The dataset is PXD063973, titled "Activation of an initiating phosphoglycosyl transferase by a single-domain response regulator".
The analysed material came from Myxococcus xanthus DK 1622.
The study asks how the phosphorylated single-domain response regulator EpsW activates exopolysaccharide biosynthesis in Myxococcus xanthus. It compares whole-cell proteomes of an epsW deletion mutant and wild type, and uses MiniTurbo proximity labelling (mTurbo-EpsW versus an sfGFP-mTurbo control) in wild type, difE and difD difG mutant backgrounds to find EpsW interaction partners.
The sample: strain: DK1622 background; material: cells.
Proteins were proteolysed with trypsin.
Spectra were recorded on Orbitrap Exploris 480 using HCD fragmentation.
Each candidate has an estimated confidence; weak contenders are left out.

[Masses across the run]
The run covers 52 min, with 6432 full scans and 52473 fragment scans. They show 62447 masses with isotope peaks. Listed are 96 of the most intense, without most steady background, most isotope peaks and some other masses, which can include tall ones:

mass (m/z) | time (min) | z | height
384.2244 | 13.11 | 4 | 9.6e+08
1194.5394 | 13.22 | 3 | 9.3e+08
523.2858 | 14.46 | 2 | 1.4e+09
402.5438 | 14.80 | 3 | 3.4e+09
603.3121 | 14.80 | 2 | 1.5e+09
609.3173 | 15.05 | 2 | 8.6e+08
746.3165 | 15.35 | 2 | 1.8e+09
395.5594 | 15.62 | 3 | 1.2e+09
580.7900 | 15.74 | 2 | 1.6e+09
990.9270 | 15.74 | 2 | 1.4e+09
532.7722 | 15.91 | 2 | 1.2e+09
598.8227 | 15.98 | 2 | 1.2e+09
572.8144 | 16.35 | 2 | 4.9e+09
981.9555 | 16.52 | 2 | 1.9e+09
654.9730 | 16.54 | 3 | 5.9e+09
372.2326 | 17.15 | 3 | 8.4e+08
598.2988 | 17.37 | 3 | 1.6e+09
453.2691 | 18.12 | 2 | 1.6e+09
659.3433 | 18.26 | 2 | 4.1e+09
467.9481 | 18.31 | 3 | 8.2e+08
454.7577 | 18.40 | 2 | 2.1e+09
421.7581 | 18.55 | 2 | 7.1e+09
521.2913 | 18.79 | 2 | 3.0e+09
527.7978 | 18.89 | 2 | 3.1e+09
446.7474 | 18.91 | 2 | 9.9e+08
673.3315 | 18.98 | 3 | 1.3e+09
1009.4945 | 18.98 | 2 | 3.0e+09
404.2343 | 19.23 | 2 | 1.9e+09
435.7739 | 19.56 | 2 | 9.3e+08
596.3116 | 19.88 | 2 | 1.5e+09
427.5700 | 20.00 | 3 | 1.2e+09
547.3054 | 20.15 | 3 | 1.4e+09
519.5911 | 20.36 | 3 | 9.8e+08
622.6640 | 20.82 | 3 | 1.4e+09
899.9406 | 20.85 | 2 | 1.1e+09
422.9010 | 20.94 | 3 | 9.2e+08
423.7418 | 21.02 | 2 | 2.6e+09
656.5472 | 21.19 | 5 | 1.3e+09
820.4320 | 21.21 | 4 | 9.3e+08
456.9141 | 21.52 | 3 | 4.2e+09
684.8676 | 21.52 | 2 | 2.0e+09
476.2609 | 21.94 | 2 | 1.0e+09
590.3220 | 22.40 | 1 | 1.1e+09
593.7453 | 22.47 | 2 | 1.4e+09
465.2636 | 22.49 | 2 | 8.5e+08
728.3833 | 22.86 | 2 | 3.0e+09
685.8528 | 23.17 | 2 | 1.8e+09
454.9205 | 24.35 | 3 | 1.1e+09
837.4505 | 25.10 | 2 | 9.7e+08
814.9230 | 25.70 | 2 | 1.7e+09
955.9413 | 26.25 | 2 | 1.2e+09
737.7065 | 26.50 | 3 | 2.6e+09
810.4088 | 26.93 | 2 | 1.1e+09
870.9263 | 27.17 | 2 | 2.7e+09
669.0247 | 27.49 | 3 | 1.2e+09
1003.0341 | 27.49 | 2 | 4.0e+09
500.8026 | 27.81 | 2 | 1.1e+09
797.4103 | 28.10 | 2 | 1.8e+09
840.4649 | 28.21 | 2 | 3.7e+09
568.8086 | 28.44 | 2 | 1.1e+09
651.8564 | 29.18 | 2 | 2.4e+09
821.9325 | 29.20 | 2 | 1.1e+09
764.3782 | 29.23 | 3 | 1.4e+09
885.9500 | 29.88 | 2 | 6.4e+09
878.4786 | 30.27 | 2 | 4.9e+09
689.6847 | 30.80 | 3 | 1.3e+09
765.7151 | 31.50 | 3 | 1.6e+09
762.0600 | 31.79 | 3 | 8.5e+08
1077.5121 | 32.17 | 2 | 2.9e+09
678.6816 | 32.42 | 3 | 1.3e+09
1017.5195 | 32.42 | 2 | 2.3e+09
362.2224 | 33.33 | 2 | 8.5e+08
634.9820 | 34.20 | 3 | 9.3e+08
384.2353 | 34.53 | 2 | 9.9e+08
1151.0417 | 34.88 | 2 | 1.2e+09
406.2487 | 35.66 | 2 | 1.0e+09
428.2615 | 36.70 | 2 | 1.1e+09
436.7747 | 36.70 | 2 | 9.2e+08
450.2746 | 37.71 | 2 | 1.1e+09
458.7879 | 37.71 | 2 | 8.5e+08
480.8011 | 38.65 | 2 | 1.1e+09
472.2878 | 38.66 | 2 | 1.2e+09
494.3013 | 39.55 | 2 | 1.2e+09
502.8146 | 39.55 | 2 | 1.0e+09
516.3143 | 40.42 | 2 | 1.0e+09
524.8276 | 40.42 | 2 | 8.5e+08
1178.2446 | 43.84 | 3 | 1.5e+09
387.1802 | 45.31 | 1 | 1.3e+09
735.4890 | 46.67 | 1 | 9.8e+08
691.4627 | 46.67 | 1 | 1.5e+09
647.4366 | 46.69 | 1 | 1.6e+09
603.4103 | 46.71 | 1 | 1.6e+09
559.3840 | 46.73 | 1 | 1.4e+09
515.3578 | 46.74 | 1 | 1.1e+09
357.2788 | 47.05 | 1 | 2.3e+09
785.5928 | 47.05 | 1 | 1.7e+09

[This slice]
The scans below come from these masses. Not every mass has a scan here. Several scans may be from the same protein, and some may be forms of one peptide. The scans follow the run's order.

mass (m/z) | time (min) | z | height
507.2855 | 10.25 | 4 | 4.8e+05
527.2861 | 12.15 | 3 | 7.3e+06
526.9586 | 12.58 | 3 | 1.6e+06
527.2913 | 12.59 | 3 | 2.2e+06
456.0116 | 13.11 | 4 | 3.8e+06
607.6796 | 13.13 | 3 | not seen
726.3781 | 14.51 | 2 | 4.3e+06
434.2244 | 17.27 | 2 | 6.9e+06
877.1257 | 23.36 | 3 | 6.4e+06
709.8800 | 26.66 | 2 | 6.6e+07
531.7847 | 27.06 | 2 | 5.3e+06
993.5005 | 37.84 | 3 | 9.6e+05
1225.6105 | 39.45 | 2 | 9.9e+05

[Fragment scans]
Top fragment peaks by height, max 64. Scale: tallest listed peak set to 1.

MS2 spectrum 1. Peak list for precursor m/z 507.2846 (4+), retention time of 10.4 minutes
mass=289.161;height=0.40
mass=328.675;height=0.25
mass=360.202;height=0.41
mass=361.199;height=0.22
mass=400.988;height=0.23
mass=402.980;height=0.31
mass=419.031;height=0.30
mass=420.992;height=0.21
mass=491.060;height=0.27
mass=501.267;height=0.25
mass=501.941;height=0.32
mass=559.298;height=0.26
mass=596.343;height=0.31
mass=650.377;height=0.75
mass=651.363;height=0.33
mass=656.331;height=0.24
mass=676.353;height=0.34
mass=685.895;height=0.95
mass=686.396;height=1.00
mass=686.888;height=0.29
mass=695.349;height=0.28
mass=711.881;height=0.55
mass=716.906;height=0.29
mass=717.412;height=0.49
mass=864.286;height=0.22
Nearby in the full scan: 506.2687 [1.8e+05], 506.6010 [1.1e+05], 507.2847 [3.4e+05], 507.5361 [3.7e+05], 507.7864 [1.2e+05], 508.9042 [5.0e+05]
Possible identities: not identified

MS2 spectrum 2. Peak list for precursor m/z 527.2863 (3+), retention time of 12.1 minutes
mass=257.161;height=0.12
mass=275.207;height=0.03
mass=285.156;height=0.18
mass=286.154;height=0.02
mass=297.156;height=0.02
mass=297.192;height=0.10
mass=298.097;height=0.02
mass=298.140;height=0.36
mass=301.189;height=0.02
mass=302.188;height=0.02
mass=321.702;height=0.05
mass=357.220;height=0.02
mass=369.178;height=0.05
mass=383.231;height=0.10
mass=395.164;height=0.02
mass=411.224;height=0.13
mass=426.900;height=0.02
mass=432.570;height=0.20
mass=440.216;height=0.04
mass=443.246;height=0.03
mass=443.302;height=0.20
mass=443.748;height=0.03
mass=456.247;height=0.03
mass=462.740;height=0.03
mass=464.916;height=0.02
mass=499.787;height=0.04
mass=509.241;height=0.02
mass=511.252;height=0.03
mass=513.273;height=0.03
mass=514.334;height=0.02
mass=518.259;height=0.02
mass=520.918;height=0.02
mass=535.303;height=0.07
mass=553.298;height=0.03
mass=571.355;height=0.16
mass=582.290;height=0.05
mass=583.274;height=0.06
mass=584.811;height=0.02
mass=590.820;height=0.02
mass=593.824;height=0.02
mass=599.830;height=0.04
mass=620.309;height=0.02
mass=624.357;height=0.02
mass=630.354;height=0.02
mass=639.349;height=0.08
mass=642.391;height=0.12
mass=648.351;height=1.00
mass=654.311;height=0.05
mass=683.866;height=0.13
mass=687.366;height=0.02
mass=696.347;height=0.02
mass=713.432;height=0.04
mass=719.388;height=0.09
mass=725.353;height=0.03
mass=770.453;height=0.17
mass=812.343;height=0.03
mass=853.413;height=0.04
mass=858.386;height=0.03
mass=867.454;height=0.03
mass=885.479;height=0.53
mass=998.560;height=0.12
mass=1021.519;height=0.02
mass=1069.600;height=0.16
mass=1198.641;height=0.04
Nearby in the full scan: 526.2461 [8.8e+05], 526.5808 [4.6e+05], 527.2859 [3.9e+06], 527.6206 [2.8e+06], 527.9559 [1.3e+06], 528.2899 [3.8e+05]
Possible identities: {"AAAAPEAIN[+0.9840]GAAGAPAKK": 0.99}
Explained peaks: 275.207 = y2; 443.302 = y4; 514.334 = y5; 571.355 = y6; 642.391 = y7; 321.702 = y7(2+); 713.432 = y8; 357.220 = y8(2+); 770.453 = y9; 885.479 = y10; 443.246 = y10(2+); 998.560 = y11; 499.787 = y11(2+); 1069.600 = y12; 535.303 = y12(2+); 1198.641 = y13; 599.830 = y13(2+); 648.351 = y14(2+); 683.866 = y15(2+); 456.247 = y15(3+); 719.388 = y16(2+); 285.156 = b4; 511.252 = b6; 582.290 = b7; 590.820 = y13-H2O(2+); 639.349 = y14-H2O(2+); 257.161 = a4; 297.156 = int. AGAP; 297.192 = int. PAK; 298.140 = int. APE; 369.178 = int. AAPE; 411.224 = int. PEAI; 583.274 = int. PEAIN[+0.9840]G; 443.748 = y10(2+)+i

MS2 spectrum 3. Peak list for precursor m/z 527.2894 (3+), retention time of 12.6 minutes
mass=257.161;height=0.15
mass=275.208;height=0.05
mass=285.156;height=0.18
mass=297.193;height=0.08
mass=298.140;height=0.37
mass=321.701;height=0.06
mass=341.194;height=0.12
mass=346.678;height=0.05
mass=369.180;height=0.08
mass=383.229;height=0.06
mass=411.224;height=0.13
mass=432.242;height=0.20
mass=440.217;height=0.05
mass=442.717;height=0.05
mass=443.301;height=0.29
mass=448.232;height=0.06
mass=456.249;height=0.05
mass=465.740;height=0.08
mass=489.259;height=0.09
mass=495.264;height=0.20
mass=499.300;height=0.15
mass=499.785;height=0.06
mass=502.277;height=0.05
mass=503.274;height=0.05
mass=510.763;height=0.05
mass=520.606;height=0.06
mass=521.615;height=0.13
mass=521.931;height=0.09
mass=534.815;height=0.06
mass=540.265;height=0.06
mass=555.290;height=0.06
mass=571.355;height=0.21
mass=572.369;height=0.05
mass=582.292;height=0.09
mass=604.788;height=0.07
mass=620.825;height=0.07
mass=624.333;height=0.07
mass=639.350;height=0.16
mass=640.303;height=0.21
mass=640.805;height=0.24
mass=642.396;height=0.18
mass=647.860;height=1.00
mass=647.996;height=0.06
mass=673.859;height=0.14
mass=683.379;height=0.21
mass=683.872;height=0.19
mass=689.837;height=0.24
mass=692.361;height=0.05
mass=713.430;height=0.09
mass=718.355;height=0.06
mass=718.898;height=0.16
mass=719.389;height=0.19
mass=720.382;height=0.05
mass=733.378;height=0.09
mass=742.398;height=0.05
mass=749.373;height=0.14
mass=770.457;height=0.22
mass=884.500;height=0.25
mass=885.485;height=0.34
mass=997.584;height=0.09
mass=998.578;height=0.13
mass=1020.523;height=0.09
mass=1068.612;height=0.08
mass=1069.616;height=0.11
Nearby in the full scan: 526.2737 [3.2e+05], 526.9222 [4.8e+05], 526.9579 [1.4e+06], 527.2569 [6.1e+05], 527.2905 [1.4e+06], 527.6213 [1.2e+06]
Possible identities: {"AAAAPEAINGAAGAPAKK via the M+1 peak": 0.90}
Explained peaks: 275.208 = y2; 443.301 = y4; 571.355 = y6; 642.396 = y7; 321.701 = y7(2+); 713.430 = y8; 770.457 = y9; 884.500 = y10; 997.584 = y11; 499.300 = y11(2+); 1068.612 = y12; 534.815 = y12(2+); 647.860 = y14(2+); 683.379 = y15(2+); 718.898 = y16(2+); 285.156 = b4; 582.292 = b7; 639.350 = y14-NH3(2+); 257.161 = a4; 297.193 = int. PAK; 298.140 = int. APE; 369.180 = int. AAPE; 411.224 = int. PEAI; 998.578 = y11+i; 1069.616 = y12+i

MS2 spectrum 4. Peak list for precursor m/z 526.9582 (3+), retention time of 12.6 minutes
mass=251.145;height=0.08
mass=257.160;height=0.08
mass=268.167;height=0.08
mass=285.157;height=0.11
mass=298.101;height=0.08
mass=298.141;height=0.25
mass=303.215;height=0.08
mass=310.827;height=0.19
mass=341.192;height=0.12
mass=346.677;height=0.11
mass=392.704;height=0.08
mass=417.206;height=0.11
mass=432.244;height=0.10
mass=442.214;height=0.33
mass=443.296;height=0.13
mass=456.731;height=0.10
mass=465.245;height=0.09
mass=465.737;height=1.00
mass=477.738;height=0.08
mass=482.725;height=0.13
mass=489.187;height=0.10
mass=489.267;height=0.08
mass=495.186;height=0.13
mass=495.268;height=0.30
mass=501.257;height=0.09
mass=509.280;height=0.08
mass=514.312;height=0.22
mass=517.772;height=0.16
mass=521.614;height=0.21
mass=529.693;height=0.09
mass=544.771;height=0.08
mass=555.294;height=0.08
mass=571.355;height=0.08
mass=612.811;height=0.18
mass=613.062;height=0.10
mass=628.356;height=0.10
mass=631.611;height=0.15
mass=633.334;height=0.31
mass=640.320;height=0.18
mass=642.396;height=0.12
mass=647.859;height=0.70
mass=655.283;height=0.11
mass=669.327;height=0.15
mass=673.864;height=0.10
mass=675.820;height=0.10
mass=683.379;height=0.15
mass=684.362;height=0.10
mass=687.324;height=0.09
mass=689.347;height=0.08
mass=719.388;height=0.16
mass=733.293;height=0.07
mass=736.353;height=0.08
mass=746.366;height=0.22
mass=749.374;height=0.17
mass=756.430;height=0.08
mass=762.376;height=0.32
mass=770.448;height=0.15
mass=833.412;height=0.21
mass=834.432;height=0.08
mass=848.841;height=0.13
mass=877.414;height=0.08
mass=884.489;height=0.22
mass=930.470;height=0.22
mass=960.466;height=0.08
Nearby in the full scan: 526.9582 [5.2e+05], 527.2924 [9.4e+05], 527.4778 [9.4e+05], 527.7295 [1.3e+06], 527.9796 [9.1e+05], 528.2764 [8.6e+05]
Against scan 2, this peptide measures about 0.98 Da lighter. Recurring here: scan 2's b4, y4, y6, y7 and y9. Moved by the same mass, divided by the ion's charge: scan 2's y10 to 884.489, y14(2+) to 647.859, y15(2+) to 683.379.
Possible identities: {"AAAAPEAINGAAGAPAKK": 0.90}
Explained peaks: 443.296 = y4; 571.355 = y6; 642.396 = y7; 770.448 = y9; 884.489 = y10; 647.859 = y14(2+); 683.379 = y15(2+); 285.157 = b4; 257.160 = a4

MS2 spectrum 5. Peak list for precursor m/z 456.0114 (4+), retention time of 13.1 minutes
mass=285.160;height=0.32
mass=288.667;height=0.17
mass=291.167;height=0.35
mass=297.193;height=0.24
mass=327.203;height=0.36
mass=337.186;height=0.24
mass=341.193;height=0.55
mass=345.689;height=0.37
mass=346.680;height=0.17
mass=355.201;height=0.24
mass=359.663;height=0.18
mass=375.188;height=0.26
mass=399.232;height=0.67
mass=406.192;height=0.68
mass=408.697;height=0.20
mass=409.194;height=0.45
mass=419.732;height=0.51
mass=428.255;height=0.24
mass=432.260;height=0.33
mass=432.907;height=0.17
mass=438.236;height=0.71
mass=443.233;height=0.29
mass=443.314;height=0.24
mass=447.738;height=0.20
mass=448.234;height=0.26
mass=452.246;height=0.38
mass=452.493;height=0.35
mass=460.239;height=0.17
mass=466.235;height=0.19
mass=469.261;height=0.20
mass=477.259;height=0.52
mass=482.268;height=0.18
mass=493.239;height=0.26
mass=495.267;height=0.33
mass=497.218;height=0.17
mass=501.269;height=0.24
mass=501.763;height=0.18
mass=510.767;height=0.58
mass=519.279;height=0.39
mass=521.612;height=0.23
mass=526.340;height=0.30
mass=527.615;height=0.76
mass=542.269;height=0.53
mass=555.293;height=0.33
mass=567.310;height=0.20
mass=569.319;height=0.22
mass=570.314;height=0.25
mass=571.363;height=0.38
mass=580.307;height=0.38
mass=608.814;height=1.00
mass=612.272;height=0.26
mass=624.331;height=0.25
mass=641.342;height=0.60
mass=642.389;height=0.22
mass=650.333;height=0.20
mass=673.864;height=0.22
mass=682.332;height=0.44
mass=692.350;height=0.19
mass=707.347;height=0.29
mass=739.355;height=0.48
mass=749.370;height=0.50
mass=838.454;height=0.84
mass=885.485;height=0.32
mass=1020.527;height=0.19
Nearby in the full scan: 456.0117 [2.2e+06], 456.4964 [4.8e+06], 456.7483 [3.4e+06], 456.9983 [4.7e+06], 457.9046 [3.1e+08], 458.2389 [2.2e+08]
Possible identities: none found

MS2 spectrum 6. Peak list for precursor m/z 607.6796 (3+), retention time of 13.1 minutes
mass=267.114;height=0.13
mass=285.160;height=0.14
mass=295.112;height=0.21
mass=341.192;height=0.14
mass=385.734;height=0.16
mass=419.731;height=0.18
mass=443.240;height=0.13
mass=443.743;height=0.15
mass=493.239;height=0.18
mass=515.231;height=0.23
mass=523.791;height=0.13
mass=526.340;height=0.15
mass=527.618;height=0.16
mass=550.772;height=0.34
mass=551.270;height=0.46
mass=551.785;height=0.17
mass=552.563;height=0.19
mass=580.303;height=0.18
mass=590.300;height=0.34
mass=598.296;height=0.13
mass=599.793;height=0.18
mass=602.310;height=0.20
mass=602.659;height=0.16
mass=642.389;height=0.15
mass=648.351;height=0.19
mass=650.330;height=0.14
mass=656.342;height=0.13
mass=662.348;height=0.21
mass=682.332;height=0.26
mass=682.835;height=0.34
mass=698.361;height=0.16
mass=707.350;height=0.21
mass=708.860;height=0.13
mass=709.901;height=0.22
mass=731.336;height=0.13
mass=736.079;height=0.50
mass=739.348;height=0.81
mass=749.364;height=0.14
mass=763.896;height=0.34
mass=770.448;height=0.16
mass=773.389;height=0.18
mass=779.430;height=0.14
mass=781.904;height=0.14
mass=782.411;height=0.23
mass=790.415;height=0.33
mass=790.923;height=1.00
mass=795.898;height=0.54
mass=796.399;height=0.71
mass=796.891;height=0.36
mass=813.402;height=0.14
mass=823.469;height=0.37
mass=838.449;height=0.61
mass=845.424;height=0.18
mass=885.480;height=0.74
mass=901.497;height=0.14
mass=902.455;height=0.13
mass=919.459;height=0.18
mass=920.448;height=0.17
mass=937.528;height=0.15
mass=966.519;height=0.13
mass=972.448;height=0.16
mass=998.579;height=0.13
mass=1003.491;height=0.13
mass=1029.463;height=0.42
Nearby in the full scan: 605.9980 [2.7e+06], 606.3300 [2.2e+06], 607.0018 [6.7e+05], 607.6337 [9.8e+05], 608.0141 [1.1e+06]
Against scan 2, the neutral mass is about 241.18 Da heavier. The peaks in common include scan 2's y7, y9, y10, y10(2+), y11 and y14(2+). Shifted by that mass: that scan's b4 to 526.340 (b6 here), b7 to 823.469 (b9 here).
Possible identities: {"LKAAAAPEAIN[+0.9840]GAAGAPAKK": 0.65, "none of these": 0.35}
Explained peaks: 642.389 = y7; 770.448 = y9; 385.734 = y9(2+); 885.480 = y10; 443.240 = y10(2+); 998.579 = y11; 648.351 = y14(2+); 790.415 = y18(2+); 526.340 = b6; 823.469 = b9; 781.904 = y18-NH3(2+); 782.411 = y18-NH3(2+)+i

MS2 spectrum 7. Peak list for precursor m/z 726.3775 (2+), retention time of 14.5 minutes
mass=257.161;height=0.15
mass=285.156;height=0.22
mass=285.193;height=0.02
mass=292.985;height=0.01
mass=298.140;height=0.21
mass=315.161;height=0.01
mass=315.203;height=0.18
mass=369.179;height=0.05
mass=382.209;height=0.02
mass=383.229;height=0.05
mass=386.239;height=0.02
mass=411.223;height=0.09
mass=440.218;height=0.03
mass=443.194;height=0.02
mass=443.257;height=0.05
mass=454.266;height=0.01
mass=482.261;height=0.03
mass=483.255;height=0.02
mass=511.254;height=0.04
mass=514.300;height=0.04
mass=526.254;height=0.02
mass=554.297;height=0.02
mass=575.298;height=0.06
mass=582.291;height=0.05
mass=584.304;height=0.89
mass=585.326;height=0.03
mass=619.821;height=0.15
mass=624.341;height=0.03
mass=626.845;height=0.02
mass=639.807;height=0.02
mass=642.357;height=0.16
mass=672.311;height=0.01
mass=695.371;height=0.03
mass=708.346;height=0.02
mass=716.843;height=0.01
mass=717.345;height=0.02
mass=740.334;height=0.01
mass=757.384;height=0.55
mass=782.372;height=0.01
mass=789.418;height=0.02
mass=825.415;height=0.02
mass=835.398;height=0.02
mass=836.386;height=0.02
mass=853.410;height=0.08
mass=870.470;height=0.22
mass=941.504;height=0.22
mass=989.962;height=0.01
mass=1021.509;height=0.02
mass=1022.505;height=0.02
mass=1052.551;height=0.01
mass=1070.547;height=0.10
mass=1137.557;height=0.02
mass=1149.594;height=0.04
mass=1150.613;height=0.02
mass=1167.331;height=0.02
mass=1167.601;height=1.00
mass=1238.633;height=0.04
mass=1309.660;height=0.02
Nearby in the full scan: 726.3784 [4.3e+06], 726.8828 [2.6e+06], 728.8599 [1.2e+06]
Compared with scan 2, the neutral mass is about 128.10 Da lighter. Recurring here: that scan's b4, b6 and b7. Moved by the same mass: scan 2's y4 to 315.203 (y3 here), y5 to 386.239 (y4 here), y6 to 443.257 (y5 here), y7 to 514.300 (y6 here), y9 to 642.357 (y8 here).
Possible identities: {"AAAAPEAIN[+0.9840]GAAGAPAK": 0.99}
Explained peaks: 315.203 = y3; 386.239 = y4; 443.257 = y5; 514.300 = y6; 642.357 = y8; 757.384 = y9; 870.470 = y10; 941.504 = y11; 1070.547 = y12; 1167.601 = y13; 584.304 = y13(2+); 1238.633 = y14; 619.821 = y14(2+); 1309.660 = y15; 285.156 = b4; 382.209 = b5; 511.254 = b6; 582.291 = b7; 695.371 = b8; 1137.557 = b14; 1052.551 = y12-H2O; 1149.594 = y13-H2O; 575.298 = y13-H2O(2+); 257.161 = a4; 483.255 = a6; 554.297 = a7; 298.140 = int. APE; 369.179 = int. AAPE; 411.223 = int. PEAI; 526.254 = int. PEAIN[+0.9840]

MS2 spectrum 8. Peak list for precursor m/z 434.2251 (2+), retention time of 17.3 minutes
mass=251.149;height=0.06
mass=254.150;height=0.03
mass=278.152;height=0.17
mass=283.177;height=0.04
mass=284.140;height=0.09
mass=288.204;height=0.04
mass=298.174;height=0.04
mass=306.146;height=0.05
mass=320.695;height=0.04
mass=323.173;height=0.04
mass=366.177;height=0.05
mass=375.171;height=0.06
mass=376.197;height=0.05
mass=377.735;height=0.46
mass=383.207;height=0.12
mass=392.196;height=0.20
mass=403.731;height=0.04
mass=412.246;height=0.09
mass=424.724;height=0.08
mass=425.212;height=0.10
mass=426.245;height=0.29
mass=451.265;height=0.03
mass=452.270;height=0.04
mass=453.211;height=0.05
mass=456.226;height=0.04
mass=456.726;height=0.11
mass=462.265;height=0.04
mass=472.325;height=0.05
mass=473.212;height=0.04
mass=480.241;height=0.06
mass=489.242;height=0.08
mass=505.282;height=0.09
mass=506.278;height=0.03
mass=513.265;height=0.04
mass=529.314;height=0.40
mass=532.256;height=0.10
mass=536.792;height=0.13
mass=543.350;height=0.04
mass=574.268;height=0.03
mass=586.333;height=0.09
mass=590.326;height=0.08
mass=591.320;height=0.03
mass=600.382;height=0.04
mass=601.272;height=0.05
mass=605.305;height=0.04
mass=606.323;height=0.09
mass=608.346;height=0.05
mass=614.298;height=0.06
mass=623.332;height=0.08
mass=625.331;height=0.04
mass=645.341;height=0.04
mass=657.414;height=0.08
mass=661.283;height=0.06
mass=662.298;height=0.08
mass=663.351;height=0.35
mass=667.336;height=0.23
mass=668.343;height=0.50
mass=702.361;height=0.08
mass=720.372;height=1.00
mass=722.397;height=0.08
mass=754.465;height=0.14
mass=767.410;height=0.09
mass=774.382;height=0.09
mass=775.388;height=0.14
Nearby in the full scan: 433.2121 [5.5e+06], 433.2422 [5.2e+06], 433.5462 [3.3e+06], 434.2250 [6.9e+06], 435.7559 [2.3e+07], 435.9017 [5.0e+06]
Possible identities: {"FGGTINMK": 0.99}
Explained peaks: 278.152 = y2; 392.196 = y3; 505.282 = y4; 606.323 = y5; 663.351 = y6; 720.372 = y7; 375.171 = y3-NH3; 645.341 = y6-H2O; 323.173 = y6-H2O(2+); 702.361 = y7-H2O; 425.212 = prec-H2O(2+)
Looks chimeric with: SRNDQVQLALR [z=3] - 288.204 = y2; 472.325 = y4; 473.212 = b4; 600.382 = y5; 601.272 = b5

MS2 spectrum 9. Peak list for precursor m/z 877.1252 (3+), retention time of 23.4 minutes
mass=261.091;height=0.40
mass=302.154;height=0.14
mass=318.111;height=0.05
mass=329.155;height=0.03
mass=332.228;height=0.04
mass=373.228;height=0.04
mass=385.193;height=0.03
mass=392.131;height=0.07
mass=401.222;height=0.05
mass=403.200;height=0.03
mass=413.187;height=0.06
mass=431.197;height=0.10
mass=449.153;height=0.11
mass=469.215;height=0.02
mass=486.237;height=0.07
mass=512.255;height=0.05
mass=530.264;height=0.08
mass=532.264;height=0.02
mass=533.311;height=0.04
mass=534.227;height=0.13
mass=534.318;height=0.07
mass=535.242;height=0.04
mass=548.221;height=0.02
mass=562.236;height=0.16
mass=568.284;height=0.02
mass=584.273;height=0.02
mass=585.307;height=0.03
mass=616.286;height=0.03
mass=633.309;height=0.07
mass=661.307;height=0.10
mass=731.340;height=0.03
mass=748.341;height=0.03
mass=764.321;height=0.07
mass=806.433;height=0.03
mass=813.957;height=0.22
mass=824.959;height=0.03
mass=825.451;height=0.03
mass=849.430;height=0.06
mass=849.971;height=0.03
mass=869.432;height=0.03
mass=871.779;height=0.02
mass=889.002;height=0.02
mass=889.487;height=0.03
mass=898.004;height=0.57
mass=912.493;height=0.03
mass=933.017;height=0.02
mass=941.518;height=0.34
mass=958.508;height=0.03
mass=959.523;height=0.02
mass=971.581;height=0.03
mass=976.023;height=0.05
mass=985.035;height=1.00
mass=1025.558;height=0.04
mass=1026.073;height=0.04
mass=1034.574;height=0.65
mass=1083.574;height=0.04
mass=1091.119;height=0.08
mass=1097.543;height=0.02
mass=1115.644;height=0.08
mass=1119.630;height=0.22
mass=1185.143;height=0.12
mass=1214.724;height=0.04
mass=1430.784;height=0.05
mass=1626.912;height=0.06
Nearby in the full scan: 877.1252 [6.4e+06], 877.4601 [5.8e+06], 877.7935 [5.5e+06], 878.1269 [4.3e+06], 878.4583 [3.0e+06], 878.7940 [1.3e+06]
Possible identities: unassigned

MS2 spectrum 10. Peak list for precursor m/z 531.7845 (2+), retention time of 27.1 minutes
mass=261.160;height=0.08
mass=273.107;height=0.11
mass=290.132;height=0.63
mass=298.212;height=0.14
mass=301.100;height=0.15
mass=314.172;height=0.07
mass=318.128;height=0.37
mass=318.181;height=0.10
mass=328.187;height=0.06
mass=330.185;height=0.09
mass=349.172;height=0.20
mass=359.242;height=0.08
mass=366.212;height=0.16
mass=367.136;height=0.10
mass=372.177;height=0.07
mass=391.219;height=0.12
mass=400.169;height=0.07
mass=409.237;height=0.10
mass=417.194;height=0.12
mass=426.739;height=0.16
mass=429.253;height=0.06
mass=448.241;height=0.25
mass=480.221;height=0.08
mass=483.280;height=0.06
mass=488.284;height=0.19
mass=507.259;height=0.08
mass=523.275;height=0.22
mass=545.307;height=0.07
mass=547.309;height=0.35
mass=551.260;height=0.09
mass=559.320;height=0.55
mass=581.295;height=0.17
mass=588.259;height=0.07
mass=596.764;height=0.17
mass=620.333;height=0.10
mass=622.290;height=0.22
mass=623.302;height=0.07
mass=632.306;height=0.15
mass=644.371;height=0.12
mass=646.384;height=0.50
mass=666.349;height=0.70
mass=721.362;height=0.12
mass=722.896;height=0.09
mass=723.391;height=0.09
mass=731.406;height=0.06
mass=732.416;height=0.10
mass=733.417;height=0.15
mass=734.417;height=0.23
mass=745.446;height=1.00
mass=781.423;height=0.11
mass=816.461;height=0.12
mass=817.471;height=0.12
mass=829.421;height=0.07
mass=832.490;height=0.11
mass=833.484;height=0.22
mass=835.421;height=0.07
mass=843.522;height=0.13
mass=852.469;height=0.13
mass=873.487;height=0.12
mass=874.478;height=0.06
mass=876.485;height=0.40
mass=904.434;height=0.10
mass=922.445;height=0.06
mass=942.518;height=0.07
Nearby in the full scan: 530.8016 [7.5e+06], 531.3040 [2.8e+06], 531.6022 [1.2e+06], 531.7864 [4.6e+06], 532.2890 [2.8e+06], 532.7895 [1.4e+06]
Possible identities: {"WMVVVVDSK": 0.99}
Explained peaks: 349.172 = y3; 448.241 = y4; 547.309 = y5; 646.384 = y6; 745.446 = y7; 876.485 = y8; 318.128 = b2; 417.194 = b3; 829.421 = b7; 290.132 = a2; 523.275 = prec-NH3(2+); 298.212 = int. VVV; 314.172 = int. VVD; 330.185 = int. MVV; 429.253 = int. MVVV

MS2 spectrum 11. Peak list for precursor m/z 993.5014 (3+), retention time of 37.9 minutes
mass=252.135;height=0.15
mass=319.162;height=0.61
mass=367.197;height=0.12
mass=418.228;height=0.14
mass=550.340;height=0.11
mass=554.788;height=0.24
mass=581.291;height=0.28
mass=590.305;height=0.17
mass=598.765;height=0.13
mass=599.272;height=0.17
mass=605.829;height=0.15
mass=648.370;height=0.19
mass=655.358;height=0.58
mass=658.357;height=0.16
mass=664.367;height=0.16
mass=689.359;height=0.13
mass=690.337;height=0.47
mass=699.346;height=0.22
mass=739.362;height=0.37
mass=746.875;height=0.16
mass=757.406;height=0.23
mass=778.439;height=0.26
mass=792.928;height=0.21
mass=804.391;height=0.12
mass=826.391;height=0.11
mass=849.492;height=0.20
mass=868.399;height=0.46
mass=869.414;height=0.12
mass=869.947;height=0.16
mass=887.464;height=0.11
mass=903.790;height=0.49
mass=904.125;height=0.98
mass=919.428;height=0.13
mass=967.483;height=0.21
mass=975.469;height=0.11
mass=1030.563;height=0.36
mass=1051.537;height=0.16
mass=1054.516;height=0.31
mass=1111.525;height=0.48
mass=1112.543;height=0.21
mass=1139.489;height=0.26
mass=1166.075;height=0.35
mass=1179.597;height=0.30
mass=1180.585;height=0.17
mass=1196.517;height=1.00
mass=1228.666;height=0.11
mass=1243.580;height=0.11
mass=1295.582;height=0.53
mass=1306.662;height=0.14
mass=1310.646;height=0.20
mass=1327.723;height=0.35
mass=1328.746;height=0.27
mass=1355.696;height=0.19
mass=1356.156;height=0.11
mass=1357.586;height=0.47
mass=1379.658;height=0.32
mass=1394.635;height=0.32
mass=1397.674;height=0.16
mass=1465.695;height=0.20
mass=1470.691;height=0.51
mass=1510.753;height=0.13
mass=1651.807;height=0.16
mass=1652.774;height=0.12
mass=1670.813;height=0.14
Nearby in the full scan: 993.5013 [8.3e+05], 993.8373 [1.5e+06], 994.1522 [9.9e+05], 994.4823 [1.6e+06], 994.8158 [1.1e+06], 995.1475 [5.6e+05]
Possible identities: {"TPAPPLAPGDLPTVWAVVGGYDDEGEAKR": 0.90}
Explained peaks: 689.359 = y6; 804.391 = y7; 919.428 = y8; 1139.489 = y10; 1196.517 = y11; 598.765 = y11(2+); 1295.582 = y12; 1394.635 = y13; 1465.695 = y14; 826.391 = y15(2+); 1166.075 = y22(2+); 1306.662 = y25(2+); 903.790 = y26(3+); 367.197 = b4; 648.370 = b7; 1030.563 = b11; 1228.666 = b13; 1327.723 = b14; 252.135 = b3-H2O; 581.291 = int. PGDLPT; 599.272 = y11(2+)+i; 904.125 = y26(3+)+i

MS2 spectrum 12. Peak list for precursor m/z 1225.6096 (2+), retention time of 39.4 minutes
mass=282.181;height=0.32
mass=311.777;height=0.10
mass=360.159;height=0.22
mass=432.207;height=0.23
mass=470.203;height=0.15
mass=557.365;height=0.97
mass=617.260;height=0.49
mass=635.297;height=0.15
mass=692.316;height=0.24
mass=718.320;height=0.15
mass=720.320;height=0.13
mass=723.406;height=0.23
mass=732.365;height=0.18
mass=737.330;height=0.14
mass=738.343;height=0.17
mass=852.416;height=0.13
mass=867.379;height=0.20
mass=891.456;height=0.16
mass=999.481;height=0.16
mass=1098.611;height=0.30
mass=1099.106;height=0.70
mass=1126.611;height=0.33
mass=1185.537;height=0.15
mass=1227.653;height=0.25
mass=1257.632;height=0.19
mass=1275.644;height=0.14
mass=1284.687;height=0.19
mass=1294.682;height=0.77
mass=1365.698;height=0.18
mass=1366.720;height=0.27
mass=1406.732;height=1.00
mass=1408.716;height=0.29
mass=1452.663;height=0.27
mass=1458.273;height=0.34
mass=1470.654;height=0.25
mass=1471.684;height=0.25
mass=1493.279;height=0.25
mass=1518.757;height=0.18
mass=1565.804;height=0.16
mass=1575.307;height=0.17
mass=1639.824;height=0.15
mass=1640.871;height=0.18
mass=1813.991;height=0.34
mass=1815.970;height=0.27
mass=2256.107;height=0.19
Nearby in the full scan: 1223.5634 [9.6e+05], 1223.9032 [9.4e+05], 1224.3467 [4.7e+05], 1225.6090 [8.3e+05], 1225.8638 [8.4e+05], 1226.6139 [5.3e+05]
Possible identities: unknown

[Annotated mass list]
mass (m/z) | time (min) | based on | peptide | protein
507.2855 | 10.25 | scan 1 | unlabelled | -
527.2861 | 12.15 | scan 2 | AAAAPEAIN[+0.9840]GAAGAPAKK | Uncharacterized protein (Q1D118)
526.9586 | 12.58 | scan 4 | AAAAPEAINGAAGAPAKK | Uncharacterized protein (Q1D118)
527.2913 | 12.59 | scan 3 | AAAAPEAINGAAGAPAKK via the M+1 peak | Uncharacterized protein (Q1D118)
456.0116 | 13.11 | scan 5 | unlabelled | -
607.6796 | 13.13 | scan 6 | LKAAAAPEAIN[+0.9840]GAAGAPAKK (uncertain) | Uncharacterized protein (Q1D118), if the peptide is right
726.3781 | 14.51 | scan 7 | AAAAPEAIN[+0.9840]GAAGAPAK | Uncharacterized protein (Q1D118)
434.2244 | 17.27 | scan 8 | FGGTINMK | Uncharacterized protein (Q1D118)
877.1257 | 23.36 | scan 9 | unlabelled | -
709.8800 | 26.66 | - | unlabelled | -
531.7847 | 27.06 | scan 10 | WMVVVVDSK | Uncharacterized protein (Q1D118)
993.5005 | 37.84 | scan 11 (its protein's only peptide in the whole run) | TPAPPLAPGDLPTVWAVVGGYDDEGEAKR | Methyltransferase (Q1D9Q2) (rests on one peptide)
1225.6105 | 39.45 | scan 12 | unlabelled | -

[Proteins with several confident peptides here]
- Scans 2, 3, 4, 7, 8 and 10: 4 peptides of Uncharacterized protein (MXAN_5512, Q1D118). These scans cover residues 64-71, 124-141 and 188-196 of its 196 residues. Scan 6 may belong here too.